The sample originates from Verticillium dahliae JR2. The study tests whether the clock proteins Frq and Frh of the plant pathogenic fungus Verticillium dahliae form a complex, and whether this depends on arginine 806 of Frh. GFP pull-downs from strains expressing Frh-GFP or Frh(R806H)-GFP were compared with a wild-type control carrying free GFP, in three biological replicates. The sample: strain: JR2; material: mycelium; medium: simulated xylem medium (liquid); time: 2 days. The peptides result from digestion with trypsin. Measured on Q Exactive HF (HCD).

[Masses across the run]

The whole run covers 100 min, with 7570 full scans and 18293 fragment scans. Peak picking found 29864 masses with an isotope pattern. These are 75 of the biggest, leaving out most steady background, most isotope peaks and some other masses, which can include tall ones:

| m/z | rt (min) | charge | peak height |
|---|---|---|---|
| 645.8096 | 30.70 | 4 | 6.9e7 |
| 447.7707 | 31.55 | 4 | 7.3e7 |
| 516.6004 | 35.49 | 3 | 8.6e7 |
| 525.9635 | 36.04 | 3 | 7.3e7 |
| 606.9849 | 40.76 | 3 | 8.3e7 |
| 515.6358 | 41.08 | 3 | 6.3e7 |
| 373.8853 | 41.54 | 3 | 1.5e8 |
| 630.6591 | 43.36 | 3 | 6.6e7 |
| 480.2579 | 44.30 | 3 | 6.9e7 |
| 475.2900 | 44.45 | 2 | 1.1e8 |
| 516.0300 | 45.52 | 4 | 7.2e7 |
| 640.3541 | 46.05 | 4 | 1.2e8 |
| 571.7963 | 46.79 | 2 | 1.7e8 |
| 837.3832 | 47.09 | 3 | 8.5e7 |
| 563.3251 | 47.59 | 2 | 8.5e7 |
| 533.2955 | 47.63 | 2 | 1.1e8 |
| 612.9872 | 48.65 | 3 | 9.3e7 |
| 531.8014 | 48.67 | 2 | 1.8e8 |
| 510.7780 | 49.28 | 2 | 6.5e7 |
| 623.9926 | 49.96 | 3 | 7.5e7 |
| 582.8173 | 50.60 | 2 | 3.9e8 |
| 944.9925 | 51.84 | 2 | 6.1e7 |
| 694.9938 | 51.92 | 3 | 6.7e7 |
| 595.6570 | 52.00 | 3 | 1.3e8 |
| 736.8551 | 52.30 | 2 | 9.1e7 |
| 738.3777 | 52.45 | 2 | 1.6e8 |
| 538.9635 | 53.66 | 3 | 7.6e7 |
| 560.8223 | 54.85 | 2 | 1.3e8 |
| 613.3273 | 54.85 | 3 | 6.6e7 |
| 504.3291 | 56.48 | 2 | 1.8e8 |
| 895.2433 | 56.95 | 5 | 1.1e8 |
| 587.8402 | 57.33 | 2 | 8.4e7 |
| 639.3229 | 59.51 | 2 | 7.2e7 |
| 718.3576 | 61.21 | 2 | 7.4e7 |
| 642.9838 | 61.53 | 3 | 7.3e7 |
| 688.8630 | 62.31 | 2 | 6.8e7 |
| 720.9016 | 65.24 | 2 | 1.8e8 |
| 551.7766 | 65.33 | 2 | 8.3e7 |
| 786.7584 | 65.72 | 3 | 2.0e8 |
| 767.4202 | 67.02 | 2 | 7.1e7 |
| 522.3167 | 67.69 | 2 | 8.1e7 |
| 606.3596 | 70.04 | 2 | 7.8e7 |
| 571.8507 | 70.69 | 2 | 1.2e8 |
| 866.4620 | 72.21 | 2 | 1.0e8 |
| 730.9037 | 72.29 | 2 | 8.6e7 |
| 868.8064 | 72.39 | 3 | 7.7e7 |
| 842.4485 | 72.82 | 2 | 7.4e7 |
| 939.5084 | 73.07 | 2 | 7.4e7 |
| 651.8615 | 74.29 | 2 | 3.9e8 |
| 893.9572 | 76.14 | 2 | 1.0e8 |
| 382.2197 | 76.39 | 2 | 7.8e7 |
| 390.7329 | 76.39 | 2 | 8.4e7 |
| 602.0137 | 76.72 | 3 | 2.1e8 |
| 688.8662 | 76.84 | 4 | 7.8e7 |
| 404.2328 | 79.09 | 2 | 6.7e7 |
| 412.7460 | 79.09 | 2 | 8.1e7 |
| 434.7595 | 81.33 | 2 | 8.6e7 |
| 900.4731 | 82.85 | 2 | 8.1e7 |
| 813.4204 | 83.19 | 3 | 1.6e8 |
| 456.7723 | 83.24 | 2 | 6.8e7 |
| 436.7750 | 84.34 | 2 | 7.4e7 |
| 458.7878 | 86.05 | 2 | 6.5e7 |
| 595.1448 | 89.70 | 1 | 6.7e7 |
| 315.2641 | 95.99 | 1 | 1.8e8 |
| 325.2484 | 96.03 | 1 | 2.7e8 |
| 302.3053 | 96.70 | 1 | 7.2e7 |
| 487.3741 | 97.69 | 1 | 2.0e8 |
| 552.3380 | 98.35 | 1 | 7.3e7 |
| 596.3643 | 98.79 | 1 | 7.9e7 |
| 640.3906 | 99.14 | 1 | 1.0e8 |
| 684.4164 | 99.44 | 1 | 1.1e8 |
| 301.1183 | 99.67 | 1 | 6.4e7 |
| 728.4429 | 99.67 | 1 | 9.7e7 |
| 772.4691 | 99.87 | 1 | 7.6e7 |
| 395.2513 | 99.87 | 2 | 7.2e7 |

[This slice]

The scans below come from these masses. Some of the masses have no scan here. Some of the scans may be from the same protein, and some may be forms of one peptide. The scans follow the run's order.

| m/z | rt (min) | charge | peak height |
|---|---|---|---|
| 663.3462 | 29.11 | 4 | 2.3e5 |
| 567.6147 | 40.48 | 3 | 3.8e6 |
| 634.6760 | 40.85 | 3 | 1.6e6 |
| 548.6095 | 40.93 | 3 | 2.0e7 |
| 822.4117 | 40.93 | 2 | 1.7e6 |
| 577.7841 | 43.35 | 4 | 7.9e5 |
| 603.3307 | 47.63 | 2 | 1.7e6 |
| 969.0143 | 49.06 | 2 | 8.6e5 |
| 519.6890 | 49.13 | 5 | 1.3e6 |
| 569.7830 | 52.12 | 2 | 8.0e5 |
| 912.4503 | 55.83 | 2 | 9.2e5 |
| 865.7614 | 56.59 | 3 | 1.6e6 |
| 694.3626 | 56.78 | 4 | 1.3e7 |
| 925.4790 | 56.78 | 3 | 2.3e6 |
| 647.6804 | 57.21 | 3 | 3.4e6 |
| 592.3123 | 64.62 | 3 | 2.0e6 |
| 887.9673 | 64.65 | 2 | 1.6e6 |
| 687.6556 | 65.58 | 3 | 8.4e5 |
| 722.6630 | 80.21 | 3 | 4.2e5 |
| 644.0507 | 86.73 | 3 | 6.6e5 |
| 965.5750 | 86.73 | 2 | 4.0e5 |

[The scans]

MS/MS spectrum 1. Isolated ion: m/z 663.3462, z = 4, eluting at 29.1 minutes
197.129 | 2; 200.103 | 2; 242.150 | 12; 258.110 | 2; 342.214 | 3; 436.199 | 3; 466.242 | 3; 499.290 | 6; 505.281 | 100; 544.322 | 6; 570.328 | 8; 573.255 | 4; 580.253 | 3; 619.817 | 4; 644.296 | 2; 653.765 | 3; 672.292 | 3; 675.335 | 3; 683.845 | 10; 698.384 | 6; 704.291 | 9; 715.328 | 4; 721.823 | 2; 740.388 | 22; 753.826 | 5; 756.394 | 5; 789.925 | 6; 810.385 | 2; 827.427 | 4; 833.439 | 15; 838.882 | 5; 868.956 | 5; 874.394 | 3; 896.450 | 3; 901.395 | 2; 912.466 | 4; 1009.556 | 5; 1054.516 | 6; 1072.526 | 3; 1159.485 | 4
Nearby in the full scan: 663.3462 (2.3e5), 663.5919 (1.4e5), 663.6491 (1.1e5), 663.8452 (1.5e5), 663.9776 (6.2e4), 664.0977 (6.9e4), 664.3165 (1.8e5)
First choice: KQEIAQESASVIQNDPRPDNAIAR [99%]
Peak assignments: y5 (544.32) | y7 +PD (756.39) | y9 +PR (1009.56) | y9^2+ (505.28) | y11^2+ +ND (619.82) | y12^2+ +Q (683.85) | y13^2+ +I (740.39) | y14^2+ +V (789.93) | y15^2+ +S (833.44) | y16^2+ +A (868.96) | y17^2+ +S (912.47) | b4 (499.29) | b5 +A (570.33) | b6 +Q (698.38) | b7 +E (827.43) | b10 +SAS (1072.53) | y3-17 (342.21) | y12-17^2+ (675.34) | b8-18 (896.45) | b10-18 (1054.52) | internal AQ (200.10) | internal IQ (242.15) | internal QE (258.11) | internal DPRP (466.24)

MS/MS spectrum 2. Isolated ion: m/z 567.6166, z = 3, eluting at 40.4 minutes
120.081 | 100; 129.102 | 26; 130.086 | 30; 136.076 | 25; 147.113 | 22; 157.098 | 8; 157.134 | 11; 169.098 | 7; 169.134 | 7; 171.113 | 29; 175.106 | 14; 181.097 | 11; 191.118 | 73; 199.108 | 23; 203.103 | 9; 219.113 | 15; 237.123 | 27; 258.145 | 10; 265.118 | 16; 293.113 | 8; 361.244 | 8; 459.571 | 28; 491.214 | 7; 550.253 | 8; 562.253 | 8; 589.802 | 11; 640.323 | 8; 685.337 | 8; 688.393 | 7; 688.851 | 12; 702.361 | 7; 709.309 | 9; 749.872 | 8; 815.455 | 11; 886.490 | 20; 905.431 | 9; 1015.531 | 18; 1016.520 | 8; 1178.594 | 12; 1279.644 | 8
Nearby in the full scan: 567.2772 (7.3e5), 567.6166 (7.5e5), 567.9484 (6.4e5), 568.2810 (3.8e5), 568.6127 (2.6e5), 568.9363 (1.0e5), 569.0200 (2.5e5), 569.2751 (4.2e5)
First choice: TTFSDK(+57.02)FEVEAIEK [25%]; TTFSDKFE(+57.02)VEAIEK [5%]; TTFSD(+57.02)KFEVEAIEK [5%]
Peak assignments for the first candidate: y1 +K (147.11) | y6 (688.39) | y12^2+ (749.87) | b2 +TT (203.10) | y1-18 (129.10) | y1-17 (130.09) | y2-18 (258.15) | a2 (175.11) | immonium F (120.08)

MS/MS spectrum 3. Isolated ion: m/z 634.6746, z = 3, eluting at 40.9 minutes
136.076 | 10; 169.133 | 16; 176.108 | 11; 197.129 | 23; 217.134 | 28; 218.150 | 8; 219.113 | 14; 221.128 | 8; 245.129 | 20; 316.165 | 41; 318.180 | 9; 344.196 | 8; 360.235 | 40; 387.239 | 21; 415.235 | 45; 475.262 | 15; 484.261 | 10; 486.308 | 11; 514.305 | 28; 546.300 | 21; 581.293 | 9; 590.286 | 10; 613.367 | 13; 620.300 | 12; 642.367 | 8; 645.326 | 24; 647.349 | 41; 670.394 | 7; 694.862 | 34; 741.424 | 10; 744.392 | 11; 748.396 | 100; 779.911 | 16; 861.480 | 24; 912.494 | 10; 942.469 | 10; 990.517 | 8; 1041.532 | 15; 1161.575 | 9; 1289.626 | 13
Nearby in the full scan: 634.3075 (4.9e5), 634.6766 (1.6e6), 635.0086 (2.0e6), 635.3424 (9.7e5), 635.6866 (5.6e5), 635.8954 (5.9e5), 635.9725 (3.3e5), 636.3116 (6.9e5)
First choice: VPFAVVGAGNEITTADGRK [98%]
Peak assignments: y3 +GRK (360.24) | y4 +D (475.26) | y5 +A (546.30) | y6 +T (647.35) | y7 +T (748.40) | y8 +I (861.48) | y9 +E (990.52) | y11 +GN (1161.58) | y11^2+ (581.29) | y13 +GA (1289.63) | y13^2+ (645.33) | y14^2+ +V (694.86) | y15^2+ +V (744.39) | y16^2+ +A (779.91) | b2 +VP (197.13) | b3 +F (344.20) | b4 +A (415.24) | b5 +V (514.31) | b6 +V (613.37) | b7 +G (670.39) | b8 +A (741.42) | b10 +GN (912.49) | b11 +E (1041.53) | a2 (169.13) | a4 (387.24) | a5 (486.31) | internal PF-28 (217.13) | internal FA (219.11) | internal PF (245.13) | internal PFA (316.17) | internal FAV (318.18)

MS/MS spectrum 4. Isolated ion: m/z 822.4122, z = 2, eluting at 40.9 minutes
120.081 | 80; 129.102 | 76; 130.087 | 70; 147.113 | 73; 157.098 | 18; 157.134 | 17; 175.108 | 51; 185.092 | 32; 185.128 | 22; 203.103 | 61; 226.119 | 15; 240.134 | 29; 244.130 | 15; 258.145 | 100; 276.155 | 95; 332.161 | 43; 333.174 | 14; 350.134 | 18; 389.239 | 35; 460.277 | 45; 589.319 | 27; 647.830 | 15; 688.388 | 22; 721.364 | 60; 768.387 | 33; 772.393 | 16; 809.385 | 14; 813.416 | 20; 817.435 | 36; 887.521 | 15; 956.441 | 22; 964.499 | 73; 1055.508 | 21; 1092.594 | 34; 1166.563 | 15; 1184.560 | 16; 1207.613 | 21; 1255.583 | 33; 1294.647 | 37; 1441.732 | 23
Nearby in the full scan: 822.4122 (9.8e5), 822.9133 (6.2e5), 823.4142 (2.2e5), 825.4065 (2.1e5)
First choice: TTFSDKFEVEAIEK [99%]
Peak assignments: y1 +K (147.11) | y2 +E (276.16) | y3 +I (389.24) | y4 +A (460.28) | y5 +E (589.32) | y6 +V (688.39) | y7 +E (817.44) | y8 +F (964.50) | y9 +K (1092.59) | y10 +D (1207.61) | y11 +S (1294.65) | y11^2+ (647.83) | y12 +F (1441.73) | y12^2+ (721.36) | b2 +TT (203.10) | b8 (956.44) | b9 +V (1055.51) | b11 +EA (1255.58) | y1-18 (129.10) | y1-17 (130.09) | y2-18 (258.15) | b2-18 (185.09) | b3-18 (332.16) | b7-18 (809.39) | a2 (175.11) | internal AI-28 (157.13) | internal AI (185.13) | internal DK (244.13) | internal FSD (350.13) | immonium F (120.08)

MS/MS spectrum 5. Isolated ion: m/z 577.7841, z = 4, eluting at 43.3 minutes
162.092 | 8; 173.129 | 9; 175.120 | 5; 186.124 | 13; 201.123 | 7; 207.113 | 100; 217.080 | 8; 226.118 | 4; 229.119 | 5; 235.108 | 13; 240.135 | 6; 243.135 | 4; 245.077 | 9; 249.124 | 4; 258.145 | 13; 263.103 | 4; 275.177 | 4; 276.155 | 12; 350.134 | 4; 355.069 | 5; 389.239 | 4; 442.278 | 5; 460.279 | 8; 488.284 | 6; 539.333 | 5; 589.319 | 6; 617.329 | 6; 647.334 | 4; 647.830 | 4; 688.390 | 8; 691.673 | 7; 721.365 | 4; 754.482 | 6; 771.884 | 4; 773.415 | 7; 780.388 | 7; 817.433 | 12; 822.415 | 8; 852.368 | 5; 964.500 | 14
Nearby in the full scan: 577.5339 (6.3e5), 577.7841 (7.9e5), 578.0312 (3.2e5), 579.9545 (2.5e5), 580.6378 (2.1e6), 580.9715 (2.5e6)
First choice: SFDEGKTTFSDKFEVEAIEK at M+1 [99%]
Peak assignments: y2 +EK (276.16) | y3 +I (389.24) | y4 +A (460.28) | y5 +E (589.32) | y6 +V (688.39) | y7 +E (817.43) | y8 +F (964.50) | y11^2+ +SDK (647.83) | y12^2+ +F (721.37) | y13^2+ +T (771.88) | y14^2+ +T (822.42) | y18^3+ (691.67) | b2 +SF (235.11) | b3 +D (350.13) | y2-18 (258.15) | a2 (207.11) | internal GK (186.12) | internal EV-28 (201.12) | internal DE-28 (217.08) | internal EV (229.12) | internal IE (243.14) | internal DE (245.08) | internal TF (249.12) | internal FD (263.10)

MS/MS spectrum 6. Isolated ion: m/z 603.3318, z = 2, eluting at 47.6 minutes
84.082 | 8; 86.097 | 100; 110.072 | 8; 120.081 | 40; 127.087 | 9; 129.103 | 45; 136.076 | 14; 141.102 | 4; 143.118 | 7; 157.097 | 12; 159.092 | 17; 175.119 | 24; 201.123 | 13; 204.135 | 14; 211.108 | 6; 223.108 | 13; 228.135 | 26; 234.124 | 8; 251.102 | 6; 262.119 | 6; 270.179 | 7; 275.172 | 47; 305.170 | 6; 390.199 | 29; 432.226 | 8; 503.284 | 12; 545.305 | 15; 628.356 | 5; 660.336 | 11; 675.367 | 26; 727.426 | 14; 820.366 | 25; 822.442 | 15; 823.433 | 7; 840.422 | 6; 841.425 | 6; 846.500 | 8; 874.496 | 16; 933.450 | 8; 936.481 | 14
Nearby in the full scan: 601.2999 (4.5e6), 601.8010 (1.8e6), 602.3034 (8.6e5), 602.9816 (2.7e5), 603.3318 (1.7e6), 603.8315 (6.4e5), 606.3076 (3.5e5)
First choice: no peptide assigned

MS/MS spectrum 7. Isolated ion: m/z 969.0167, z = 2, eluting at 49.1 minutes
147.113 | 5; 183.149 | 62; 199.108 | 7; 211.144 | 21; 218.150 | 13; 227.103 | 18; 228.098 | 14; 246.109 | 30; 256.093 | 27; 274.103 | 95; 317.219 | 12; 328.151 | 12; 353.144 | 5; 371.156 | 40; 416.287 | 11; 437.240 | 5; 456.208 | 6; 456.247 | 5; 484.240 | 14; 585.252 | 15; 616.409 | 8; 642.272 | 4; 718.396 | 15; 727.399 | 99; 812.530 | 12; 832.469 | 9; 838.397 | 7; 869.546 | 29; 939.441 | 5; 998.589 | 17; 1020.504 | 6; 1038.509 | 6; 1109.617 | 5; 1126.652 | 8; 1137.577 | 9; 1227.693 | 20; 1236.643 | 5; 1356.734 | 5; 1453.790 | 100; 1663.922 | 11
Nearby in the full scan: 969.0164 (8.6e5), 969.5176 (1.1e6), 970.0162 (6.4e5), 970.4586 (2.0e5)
First choice: (+57.02)-SEPIPETQEGPVTVVVAK [70%]
Peak assignments: y1 +K (147.11) | y2 +A (218.15) | y3 +V (317.22) | y4 +V (416.29) | y6 +TV (616.41) | y8 +PV (812.53) | y9 +G (869.55) | y10 +E (998.59) | y11 +Q (1126.65) | y12 +T (1227.69) | y13 +E (1356.73) | y14 +P (1453.79) | y14^2+ (727.40) | y16 +PI (1663.92) | y16^2+ (832.47) | b2 +(+57.02)-SE (274.10) | b3 +P (371.16) | b4 +I (484.24) | b8 (939.44) | y11-17 (1109.62) | y14-18^2+ (718.40) | b2-18 (256.09) | b3-18 (353.14) | a2 (246.11) | a4 (456.25) | internal PI-28 (183.15) | internal EP-28 (199.11) | internal PI (211.14) | internal EP (227.10) | internal PET (328.15) | internal EPIP (437.24) | internal PETQ (456.21) | internal PETQE (585.25) | internal PETQEG (642.27)

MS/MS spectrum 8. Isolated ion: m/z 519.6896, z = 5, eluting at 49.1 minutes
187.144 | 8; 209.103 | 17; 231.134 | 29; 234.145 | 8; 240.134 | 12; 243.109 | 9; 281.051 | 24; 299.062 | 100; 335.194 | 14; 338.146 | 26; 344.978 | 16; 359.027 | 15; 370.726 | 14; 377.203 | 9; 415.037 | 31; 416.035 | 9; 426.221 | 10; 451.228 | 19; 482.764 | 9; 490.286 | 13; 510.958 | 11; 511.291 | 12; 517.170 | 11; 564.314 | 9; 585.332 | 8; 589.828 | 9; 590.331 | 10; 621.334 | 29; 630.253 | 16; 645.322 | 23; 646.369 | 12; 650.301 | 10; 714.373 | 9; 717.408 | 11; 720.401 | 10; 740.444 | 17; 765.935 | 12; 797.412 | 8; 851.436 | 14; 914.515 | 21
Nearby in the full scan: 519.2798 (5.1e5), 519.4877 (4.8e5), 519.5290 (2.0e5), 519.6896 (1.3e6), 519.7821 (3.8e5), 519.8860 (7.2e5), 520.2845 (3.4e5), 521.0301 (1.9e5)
First choice: AHELIGVNQTPAALTLLHEHITSK at M+1 [95%]
Peak assignments: y2 +SK (234.15) | y3 +T (335.19) | y5 +HI (585.33) | y6 +E (714.37) | y7 +H (851.44) | y7^2+ (426.22) | y8^2+ +L (482.76) | y10^2+ +TL (589.83) | y11^2+ +L (646.37) | y13^2+ +AA (717.41) | y14^2+ +P (765.94) | y14^3+ (510.96) | b2 +AH (209.10) | b3 +E (338.15) | b4 +L (451.23) | b5 +I (564.31) | b6 +G (621.33) | b7 +V (720.40) | internal PAA (240.13) | y14^3+ isotope (511.29) | y10^2+ isotope (590.33)

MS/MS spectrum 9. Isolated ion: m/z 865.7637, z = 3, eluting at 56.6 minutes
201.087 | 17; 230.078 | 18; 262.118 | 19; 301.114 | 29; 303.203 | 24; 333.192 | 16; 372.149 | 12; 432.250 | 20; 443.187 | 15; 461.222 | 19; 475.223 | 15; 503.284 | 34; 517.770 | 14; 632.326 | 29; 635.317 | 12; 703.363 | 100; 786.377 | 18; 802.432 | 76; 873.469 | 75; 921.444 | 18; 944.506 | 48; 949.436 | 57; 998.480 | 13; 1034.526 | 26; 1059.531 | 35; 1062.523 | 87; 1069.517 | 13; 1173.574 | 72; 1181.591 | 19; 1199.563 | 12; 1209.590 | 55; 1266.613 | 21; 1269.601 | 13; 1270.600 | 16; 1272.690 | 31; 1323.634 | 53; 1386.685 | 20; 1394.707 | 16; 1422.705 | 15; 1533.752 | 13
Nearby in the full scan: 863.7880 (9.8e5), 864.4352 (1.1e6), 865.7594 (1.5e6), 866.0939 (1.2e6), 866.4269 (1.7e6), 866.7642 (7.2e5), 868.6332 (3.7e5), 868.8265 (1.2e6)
First choice: AESLRDNYLFGGVNDAAVAEAEGVK [99%]
Peak assignments: y3 +GVK (303.20) | y4 +E (432.25) | y5 +A (503.28) | y6 +E (632.33) | y7 +A (703.36) | y8 +V (802.43) | y9 +A (873.47) | y10 +A (944.51) | y11 +D (1059.53) | y12 +N (1173.57) | y15 +GGV (1386.69) | y16 +F (1533.75) | b2 +AE (201.09) | b7 (786.38) | b8 +Y (949.44) | b8^2+ (475.22) | b9 +L (1062.52) | b10 +F (1209.59) | b11 +G (1266.61) | b12 +G (1323.63) | b13 +V (1422.71) | a8 (921.44) | a9 (1034.53) | a10 (1181.59) | a13 (1394.71) | internal DN (230.08) | internal FGG (262.12) | internal NDA (301.11) | internal NDAA (372.15)

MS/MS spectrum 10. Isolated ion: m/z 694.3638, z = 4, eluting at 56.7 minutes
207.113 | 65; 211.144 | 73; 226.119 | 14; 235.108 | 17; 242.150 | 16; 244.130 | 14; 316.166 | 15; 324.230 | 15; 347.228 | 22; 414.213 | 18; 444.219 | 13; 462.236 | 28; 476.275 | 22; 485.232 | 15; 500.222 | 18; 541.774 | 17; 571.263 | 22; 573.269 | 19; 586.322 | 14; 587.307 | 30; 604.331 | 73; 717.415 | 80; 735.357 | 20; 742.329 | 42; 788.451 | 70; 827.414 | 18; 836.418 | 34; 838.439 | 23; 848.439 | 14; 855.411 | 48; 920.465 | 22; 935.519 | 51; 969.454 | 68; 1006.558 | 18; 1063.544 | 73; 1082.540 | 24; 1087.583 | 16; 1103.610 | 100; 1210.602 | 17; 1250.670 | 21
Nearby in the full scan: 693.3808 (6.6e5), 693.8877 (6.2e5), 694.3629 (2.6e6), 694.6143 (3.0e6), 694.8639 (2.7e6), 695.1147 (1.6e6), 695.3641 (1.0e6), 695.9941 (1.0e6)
First choice: SFGAHAGNLNLQADKFPAFAIQETVK [99%]
Peak assignments: y3 +TVK (347.23) | y4 +E (476.28) | y5 +Q (604.33) | y6 +I (717.42) | y7 +A (788.45) | y8 +F (935.52) | y9 +A (1006.56) | y10 +P (1103.61) | y11 +F (1250.67) | b2 +SF (235.11) | b5 +GAH (500.22) | b6 +A (571.26) | b8 +GN (742.33) | b9 +L (855.41) | b10 +N (969.45) | b10^2+ (485.23) | b11 +L (1082.54) | b11^2+ (541.77) | b12 +Q (1210.60) | b16^2+ (836.42) | b18^2+ +PA (920.47) | y5-18 (586.32) | y5-17 (587.31) | y15-17^2+ (838.44) | b16-18^2+ (827.41) | a2 (207.11) | internal LQ (242.15) | internal DK (244.13) | internal FPA (316.17) | internal ADKF (462.24)

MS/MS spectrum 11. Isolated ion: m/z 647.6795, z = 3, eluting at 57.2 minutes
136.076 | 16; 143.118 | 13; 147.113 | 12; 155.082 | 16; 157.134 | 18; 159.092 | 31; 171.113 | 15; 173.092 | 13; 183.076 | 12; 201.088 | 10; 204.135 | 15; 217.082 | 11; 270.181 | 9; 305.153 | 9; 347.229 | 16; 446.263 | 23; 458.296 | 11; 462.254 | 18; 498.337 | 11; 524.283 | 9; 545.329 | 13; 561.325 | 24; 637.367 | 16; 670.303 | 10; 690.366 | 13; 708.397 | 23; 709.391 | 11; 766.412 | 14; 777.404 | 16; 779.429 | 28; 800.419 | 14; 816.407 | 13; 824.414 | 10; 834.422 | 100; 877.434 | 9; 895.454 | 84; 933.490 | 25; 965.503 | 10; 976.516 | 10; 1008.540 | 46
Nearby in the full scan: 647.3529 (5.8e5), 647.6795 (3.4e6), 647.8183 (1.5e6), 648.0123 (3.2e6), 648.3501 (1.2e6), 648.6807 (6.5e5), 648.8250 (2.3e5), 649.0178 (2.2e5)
First choice: ALTTHLEELVGSEVDTVK [95%]
Peak assignments: y1 +K (147.11) | y3 +TV (347.23) | y4 +D (462.25) | y5 +V (561.33) | y6 +E (690.37) | y7 +S (777.40) | y8 +G (834.42) | y9 +V (933.49) | b5 (524.28) | b6 +L (637.37) | b7 +E (766.41) | b8 +E (895.45) | b9 +L (1008.54) | y8-18 (816.41) | b8-18 (877.43) | a2 (157.13) | internal SE (217.08) | internal LVG (270.18)

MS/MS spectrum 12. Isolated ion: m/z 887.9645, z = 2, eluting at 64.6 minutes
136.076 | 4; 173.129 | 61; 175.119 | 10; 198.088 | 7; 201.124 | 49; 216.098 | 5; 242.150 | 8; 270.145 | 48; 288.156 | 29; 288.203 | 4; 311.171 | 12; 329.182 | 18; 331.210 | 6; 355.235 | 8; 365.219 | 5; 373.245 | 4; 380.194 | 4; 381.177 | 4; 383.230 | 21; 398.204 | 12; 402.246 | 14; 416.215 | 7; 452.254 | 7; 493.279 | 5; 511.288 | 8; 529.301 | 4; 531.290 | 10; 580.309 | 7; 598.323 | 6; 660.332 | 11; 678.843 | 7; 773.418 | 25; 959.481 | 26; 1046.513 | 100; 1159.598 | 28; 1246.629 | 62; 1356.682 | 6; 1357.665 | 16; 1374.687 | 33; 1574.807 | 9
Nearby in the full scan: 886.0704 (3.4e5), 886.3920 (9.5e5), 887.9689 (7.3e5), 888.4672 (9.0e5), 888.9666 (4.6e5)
First choice: TVSIQSISADIEEAGVR [99%]
Peak assignments: y1 +R (175.12) | y3 +GV (331.21) | y4 +A (402.25) | y5 +E (531.29) | y6 +E (660.33) | y7 +I (773.42) | y9 +AD (959.48) | y10 +S (1046.51) | y11 +I (1159.60) | y12 +S (1246.63) | y13 +Q (1374.69) | y15 +SI (1574.81) | b2 +TV (201.12) | b3 +S (288.16) | b5 +IQ (529.30) | y13-18 (1356.68) | y13-17 (1357.67) | y13-18^2+ (678.84) | b3-18 (270.15) | b4-18 (383.23) | b5-18 (511.29) | b6-18 (598.32) | a2 (173.13) | internal QS-18 (198.09) | internal QS (216.10) | internal IQ (242.15) | internal SIQ-18 (311.17) | internal SIQ (329.18) | internal SIQS (416.22)

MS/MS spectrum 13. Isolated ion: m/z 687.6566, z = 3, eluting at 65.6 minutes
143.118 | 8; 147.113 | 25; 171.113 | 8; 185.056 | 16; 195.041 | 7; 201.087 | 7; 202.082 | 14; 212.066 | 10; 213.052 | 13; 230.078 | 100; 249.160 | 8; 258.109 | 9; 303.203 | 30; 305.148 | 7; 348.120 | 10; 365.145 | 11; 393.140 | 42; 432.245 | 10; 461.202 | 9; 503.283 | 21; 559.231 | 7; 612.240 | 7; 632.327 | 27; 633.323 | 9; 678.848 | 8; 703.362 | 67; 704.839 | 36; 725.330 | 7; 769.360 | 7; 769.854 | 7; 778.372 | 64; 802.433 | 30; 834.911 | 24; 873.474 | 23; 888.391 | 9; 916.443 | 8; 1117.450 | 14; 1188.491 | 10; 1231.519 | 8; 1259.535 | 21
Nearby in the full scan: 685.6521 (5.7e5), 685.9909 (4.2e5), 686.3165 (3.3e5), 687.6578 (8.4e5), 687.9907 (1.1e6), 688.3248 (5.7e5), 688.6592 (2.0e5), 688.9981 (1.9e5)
Relative to scan 9, the neutral mass is about 534.32 Da lighter. Recurring here: that scan's y3, y4, y5, y6, y7, y8 and y9.
First choice: DNYLFGGVNDAAVAEAEGVK plus a sodium ion in place of a proton (+21.982 Da), site not determined [90%]
Peak assignments: y1 +K (147.11) | y3 +GV (303.20) | y4 +E (432.25) | y5 +A (503.28) | y6 +E (632.33) | y7 +A (703.36) | y8 +V (802.43) | y9 +A (873.47) | y15^2+ (704.84) | y16^2+ +F (778.37) | y17^2+ +L (834.91) | y18^2+ +Y (916.44) | b2 +DN (230.08) | b3 +Y (393.14) | b10 (1117.45) | b11 +A (1188.49) | b12 +A (1259.54) | y16-18^2+ (769.36) | y16-17^2+ (769.85) | b2-18 (212.07) | b2-17 (213.05) | a2 (202.08) | a3 (365.15) | internal AV-28 (143.12) | internal AV (171.11) | internal AE (201.09) | internal AEG (258.11)

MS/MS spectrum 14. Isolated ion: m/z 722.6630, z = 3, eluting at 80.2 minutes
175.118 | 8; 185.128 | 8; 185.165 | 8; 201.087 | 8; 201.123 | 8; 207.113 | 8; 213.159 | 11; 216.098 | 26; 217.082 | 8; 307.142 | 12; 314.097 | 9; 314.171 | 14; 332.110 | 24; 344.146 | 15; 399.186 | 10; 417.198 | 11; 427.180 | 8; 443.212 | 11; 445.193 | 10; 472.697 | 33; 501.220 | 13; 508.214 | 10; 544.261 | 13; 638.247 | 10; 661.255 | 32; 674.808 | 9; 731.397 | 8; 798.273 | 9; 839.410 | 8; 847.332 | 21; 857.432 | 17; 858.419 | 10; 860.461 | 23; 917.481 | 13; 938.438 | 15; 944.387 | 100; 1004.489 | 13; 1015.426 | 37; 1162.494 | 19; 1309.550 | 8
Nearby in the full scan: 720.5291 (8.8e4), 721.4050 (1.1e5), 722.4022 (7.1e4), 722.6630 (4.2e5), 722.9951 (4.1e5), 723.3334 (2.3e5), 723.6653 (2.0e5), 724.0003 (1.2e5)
First choice: TN(+0.98)DLVLAEFFAPWC(+57.02)GHC(+57.02)K [95%]
Peak assignments: y2 +C(+57.02)K (307.14) | y4 +GH (501.22) | y5 +C(+57.02) (661.26) | y6 +W (847.33) | y7 +P (944.39) | y7^2+ (472.70) | y8 +A (1015.43) | y8^2+ (508.21) | y9 +F (1162.49) | y10 +F (1309.55) | b2 +TN(+0.98) (217.08) | b3 +D (332.11) | b4 +L (445.19) | b5 +V (544.26) | b8 +LAE (857.43) | b9 +F (1004.49) | b3-18 (314.10) | b4-18 (427.18) | b8-18 (839.41) | a4 (417.20) | internal LA (185.13) | internal LV-28 (185.17) | internal AE (201.09) | internal LV (213.16) | internal LAE (314.17) | internal N(+0.98)DL (344.15) | internal N(+0.98)DLV (443.21) | internal PWC(+57.02)GH (638.25)

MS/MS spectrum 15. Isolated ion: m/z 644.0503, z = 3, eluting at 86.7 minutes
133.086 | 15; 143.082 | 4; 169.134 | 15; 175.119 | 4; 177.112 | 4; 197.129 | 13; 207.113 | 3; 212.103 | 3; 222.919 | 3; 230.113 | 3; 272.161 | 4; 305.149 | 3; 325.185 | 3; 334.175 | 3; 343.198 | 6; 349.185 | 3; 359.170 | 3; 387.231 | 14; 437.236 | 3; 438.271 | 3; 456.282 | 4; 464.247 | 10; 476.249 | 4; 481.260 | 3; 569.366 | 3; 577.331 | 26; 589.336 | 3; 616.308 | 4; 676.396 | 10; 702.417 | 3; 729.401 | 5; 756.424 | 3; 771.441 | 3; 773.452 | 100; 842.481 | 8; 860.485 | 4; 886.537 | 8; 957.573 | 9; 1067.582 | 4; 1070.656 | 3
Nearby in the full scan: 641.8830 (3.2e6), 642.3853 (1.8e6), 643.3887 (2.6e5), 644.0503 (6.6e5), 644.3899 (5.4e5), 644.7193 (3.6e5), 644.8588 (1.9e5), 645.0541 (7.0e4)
First choice: AASFVLLSALAIPVISTTR [99%]
Peak assignments: y1 +R (175.12) | y4 +STT (464.25) | y5 +I (577.33) | y6 +V (676.40) | y7 +P (773.45) | y7^2+ (387.23) | y8 +I (886.54) | y9 +A (957.57) | y10 +L (1070.66) | b2 +AA (143.08) | b3 +S (230.11) | b5 +FV (476.25) | b6 +L (589.34) | b7 +L (702.42) | b9 +SA (860.49) | y7-17 (756.42) | b3-18 (212.10) | b4-18 (359.17) | b8-18 (771.44) | b9-18 (842.48) | internal PV-28 (169.13) | internal PV (197.13) | internal LSA (272.16) | internal SFV (334.18) | internal SALA (343.20)

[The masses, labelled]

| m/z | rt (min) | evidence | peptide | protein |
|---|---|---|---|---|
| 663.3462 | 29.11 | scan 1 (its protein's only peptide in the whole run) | KQEIAQESASVIQNDPRPDNAIAR | MMS19 nucleotide excision repair protein (A0AA44WC48) (rests on one peptide) |
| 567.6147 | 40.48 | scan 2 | TTFSDK(+57.02)FEVEAIEK (only a guess) | Protein disulfide-isomerase (A0AA45AJ22), if the peptide is right |
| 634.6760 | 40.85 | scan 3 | VPFAVVGAGNEITTADGRK | Septin-type G domain-containing protein (A0A444RNI0) |
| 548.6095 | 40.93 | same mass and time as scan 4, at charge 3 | TTFSDKFEVEAIEK | Protein disulfide-isomerase (A0AA45AJ22) |
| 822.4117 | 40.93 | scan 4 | TTFSDKFEVEAIEK | Protein disulfide-isomerase (A0AA45AJ22) |
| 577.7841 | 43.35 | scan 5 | SFDEGKTTFSDKFEVEAIEK at M+1 | Protein disulfide-isomerase (A0AA45AJ22) |
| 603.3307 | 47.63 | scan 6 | not assigned | - |
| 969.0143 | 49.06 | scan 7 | (+57.02)-SEPIPETQEGPVTVVVAK (uncertain) | Protein disulfide-isomerase (A0AA45AJ22), if the peptide is right |
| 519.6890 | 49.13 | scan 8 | AHELIGVNQTPAALTLLHEHITSK at M+1 | TIF32 |
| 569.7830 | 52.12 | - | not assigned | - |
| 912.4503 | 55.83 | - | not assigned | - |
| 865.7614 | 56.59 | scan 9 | AESLRDNYLFGGVNDAAVAEAEGVK | Protein disulfide-isomerase (A0AA45AJ22) |
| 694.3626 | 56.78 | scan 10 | SFGAHAGNLNLQADKFPAFAIQETVK | Protein disulfide-isomerase (A0AA45AJ22) |
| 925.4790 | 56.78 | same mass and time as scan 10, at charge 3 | SFGAHAGNLNLQADKFPAFAIQETVK | Protein disulfide-isomerase (A0AA45AJ22) |
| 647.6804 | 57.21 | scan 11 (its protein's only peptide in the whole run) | ALTTHLEELVGSEVDTVK | Ran guanine nucleotide release factor (A0A2J8CSL4) (rests on one peptide) |
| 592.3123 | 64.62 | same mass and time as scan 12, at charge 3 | TVSIQSISADIEEAGVR | Septin-type G domain-containing protein (A0A444RNI0) |
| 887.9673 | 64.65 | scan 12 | TVSIQSISADIEEAGVR | Septin-type G domain-containing protein (A0A444RNI0) |
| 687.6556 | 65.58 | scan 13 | DNYLFGGVNDAAVAEAEGVK plus a sodium ion in place of a proton (+21.982 Da), site not determined | Protein disulfide-isomerase (A0AA45AJ22) |
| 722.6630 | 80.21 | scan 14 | TN(+0.98)DLVLAEFFAPWC(+57.02)GHC(+57.02)K | Protein disulfide-isomerase (A0AA45AJ22) |
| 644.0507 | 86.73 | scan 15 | AASFVLLSALAIPVISTTR | TIF32 |
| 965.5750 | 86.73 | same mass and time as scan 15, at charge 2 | AASFVLLSALAIPVISTTR | TIF32 |

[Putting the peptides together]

- Scans 3 and 12: 2 peptides of Septin-type G domain-containing protein (VDGE_00736, A0A444RNI0). These scans cover residues 583-599 and 739-757 of its 916 residues.
- Scans 4, 5, 9, 10, 13 and 14: 6 peptides of Protein disulfide-isomerase (BJF96_g7516, A0AA45AJ22). These scans cover residues 39-56, 170-194, 203-222 and 288-313 of its 505 residues. Scans 2 and 7 may belong here too.
- Scans 8 and 15: 2 peptides of Eukaryotic translation initiation factor 3 subunit A (TIF32, A0A2J8DT56). These scans cover residues 16-39 and 342-360 of its 1066 residues.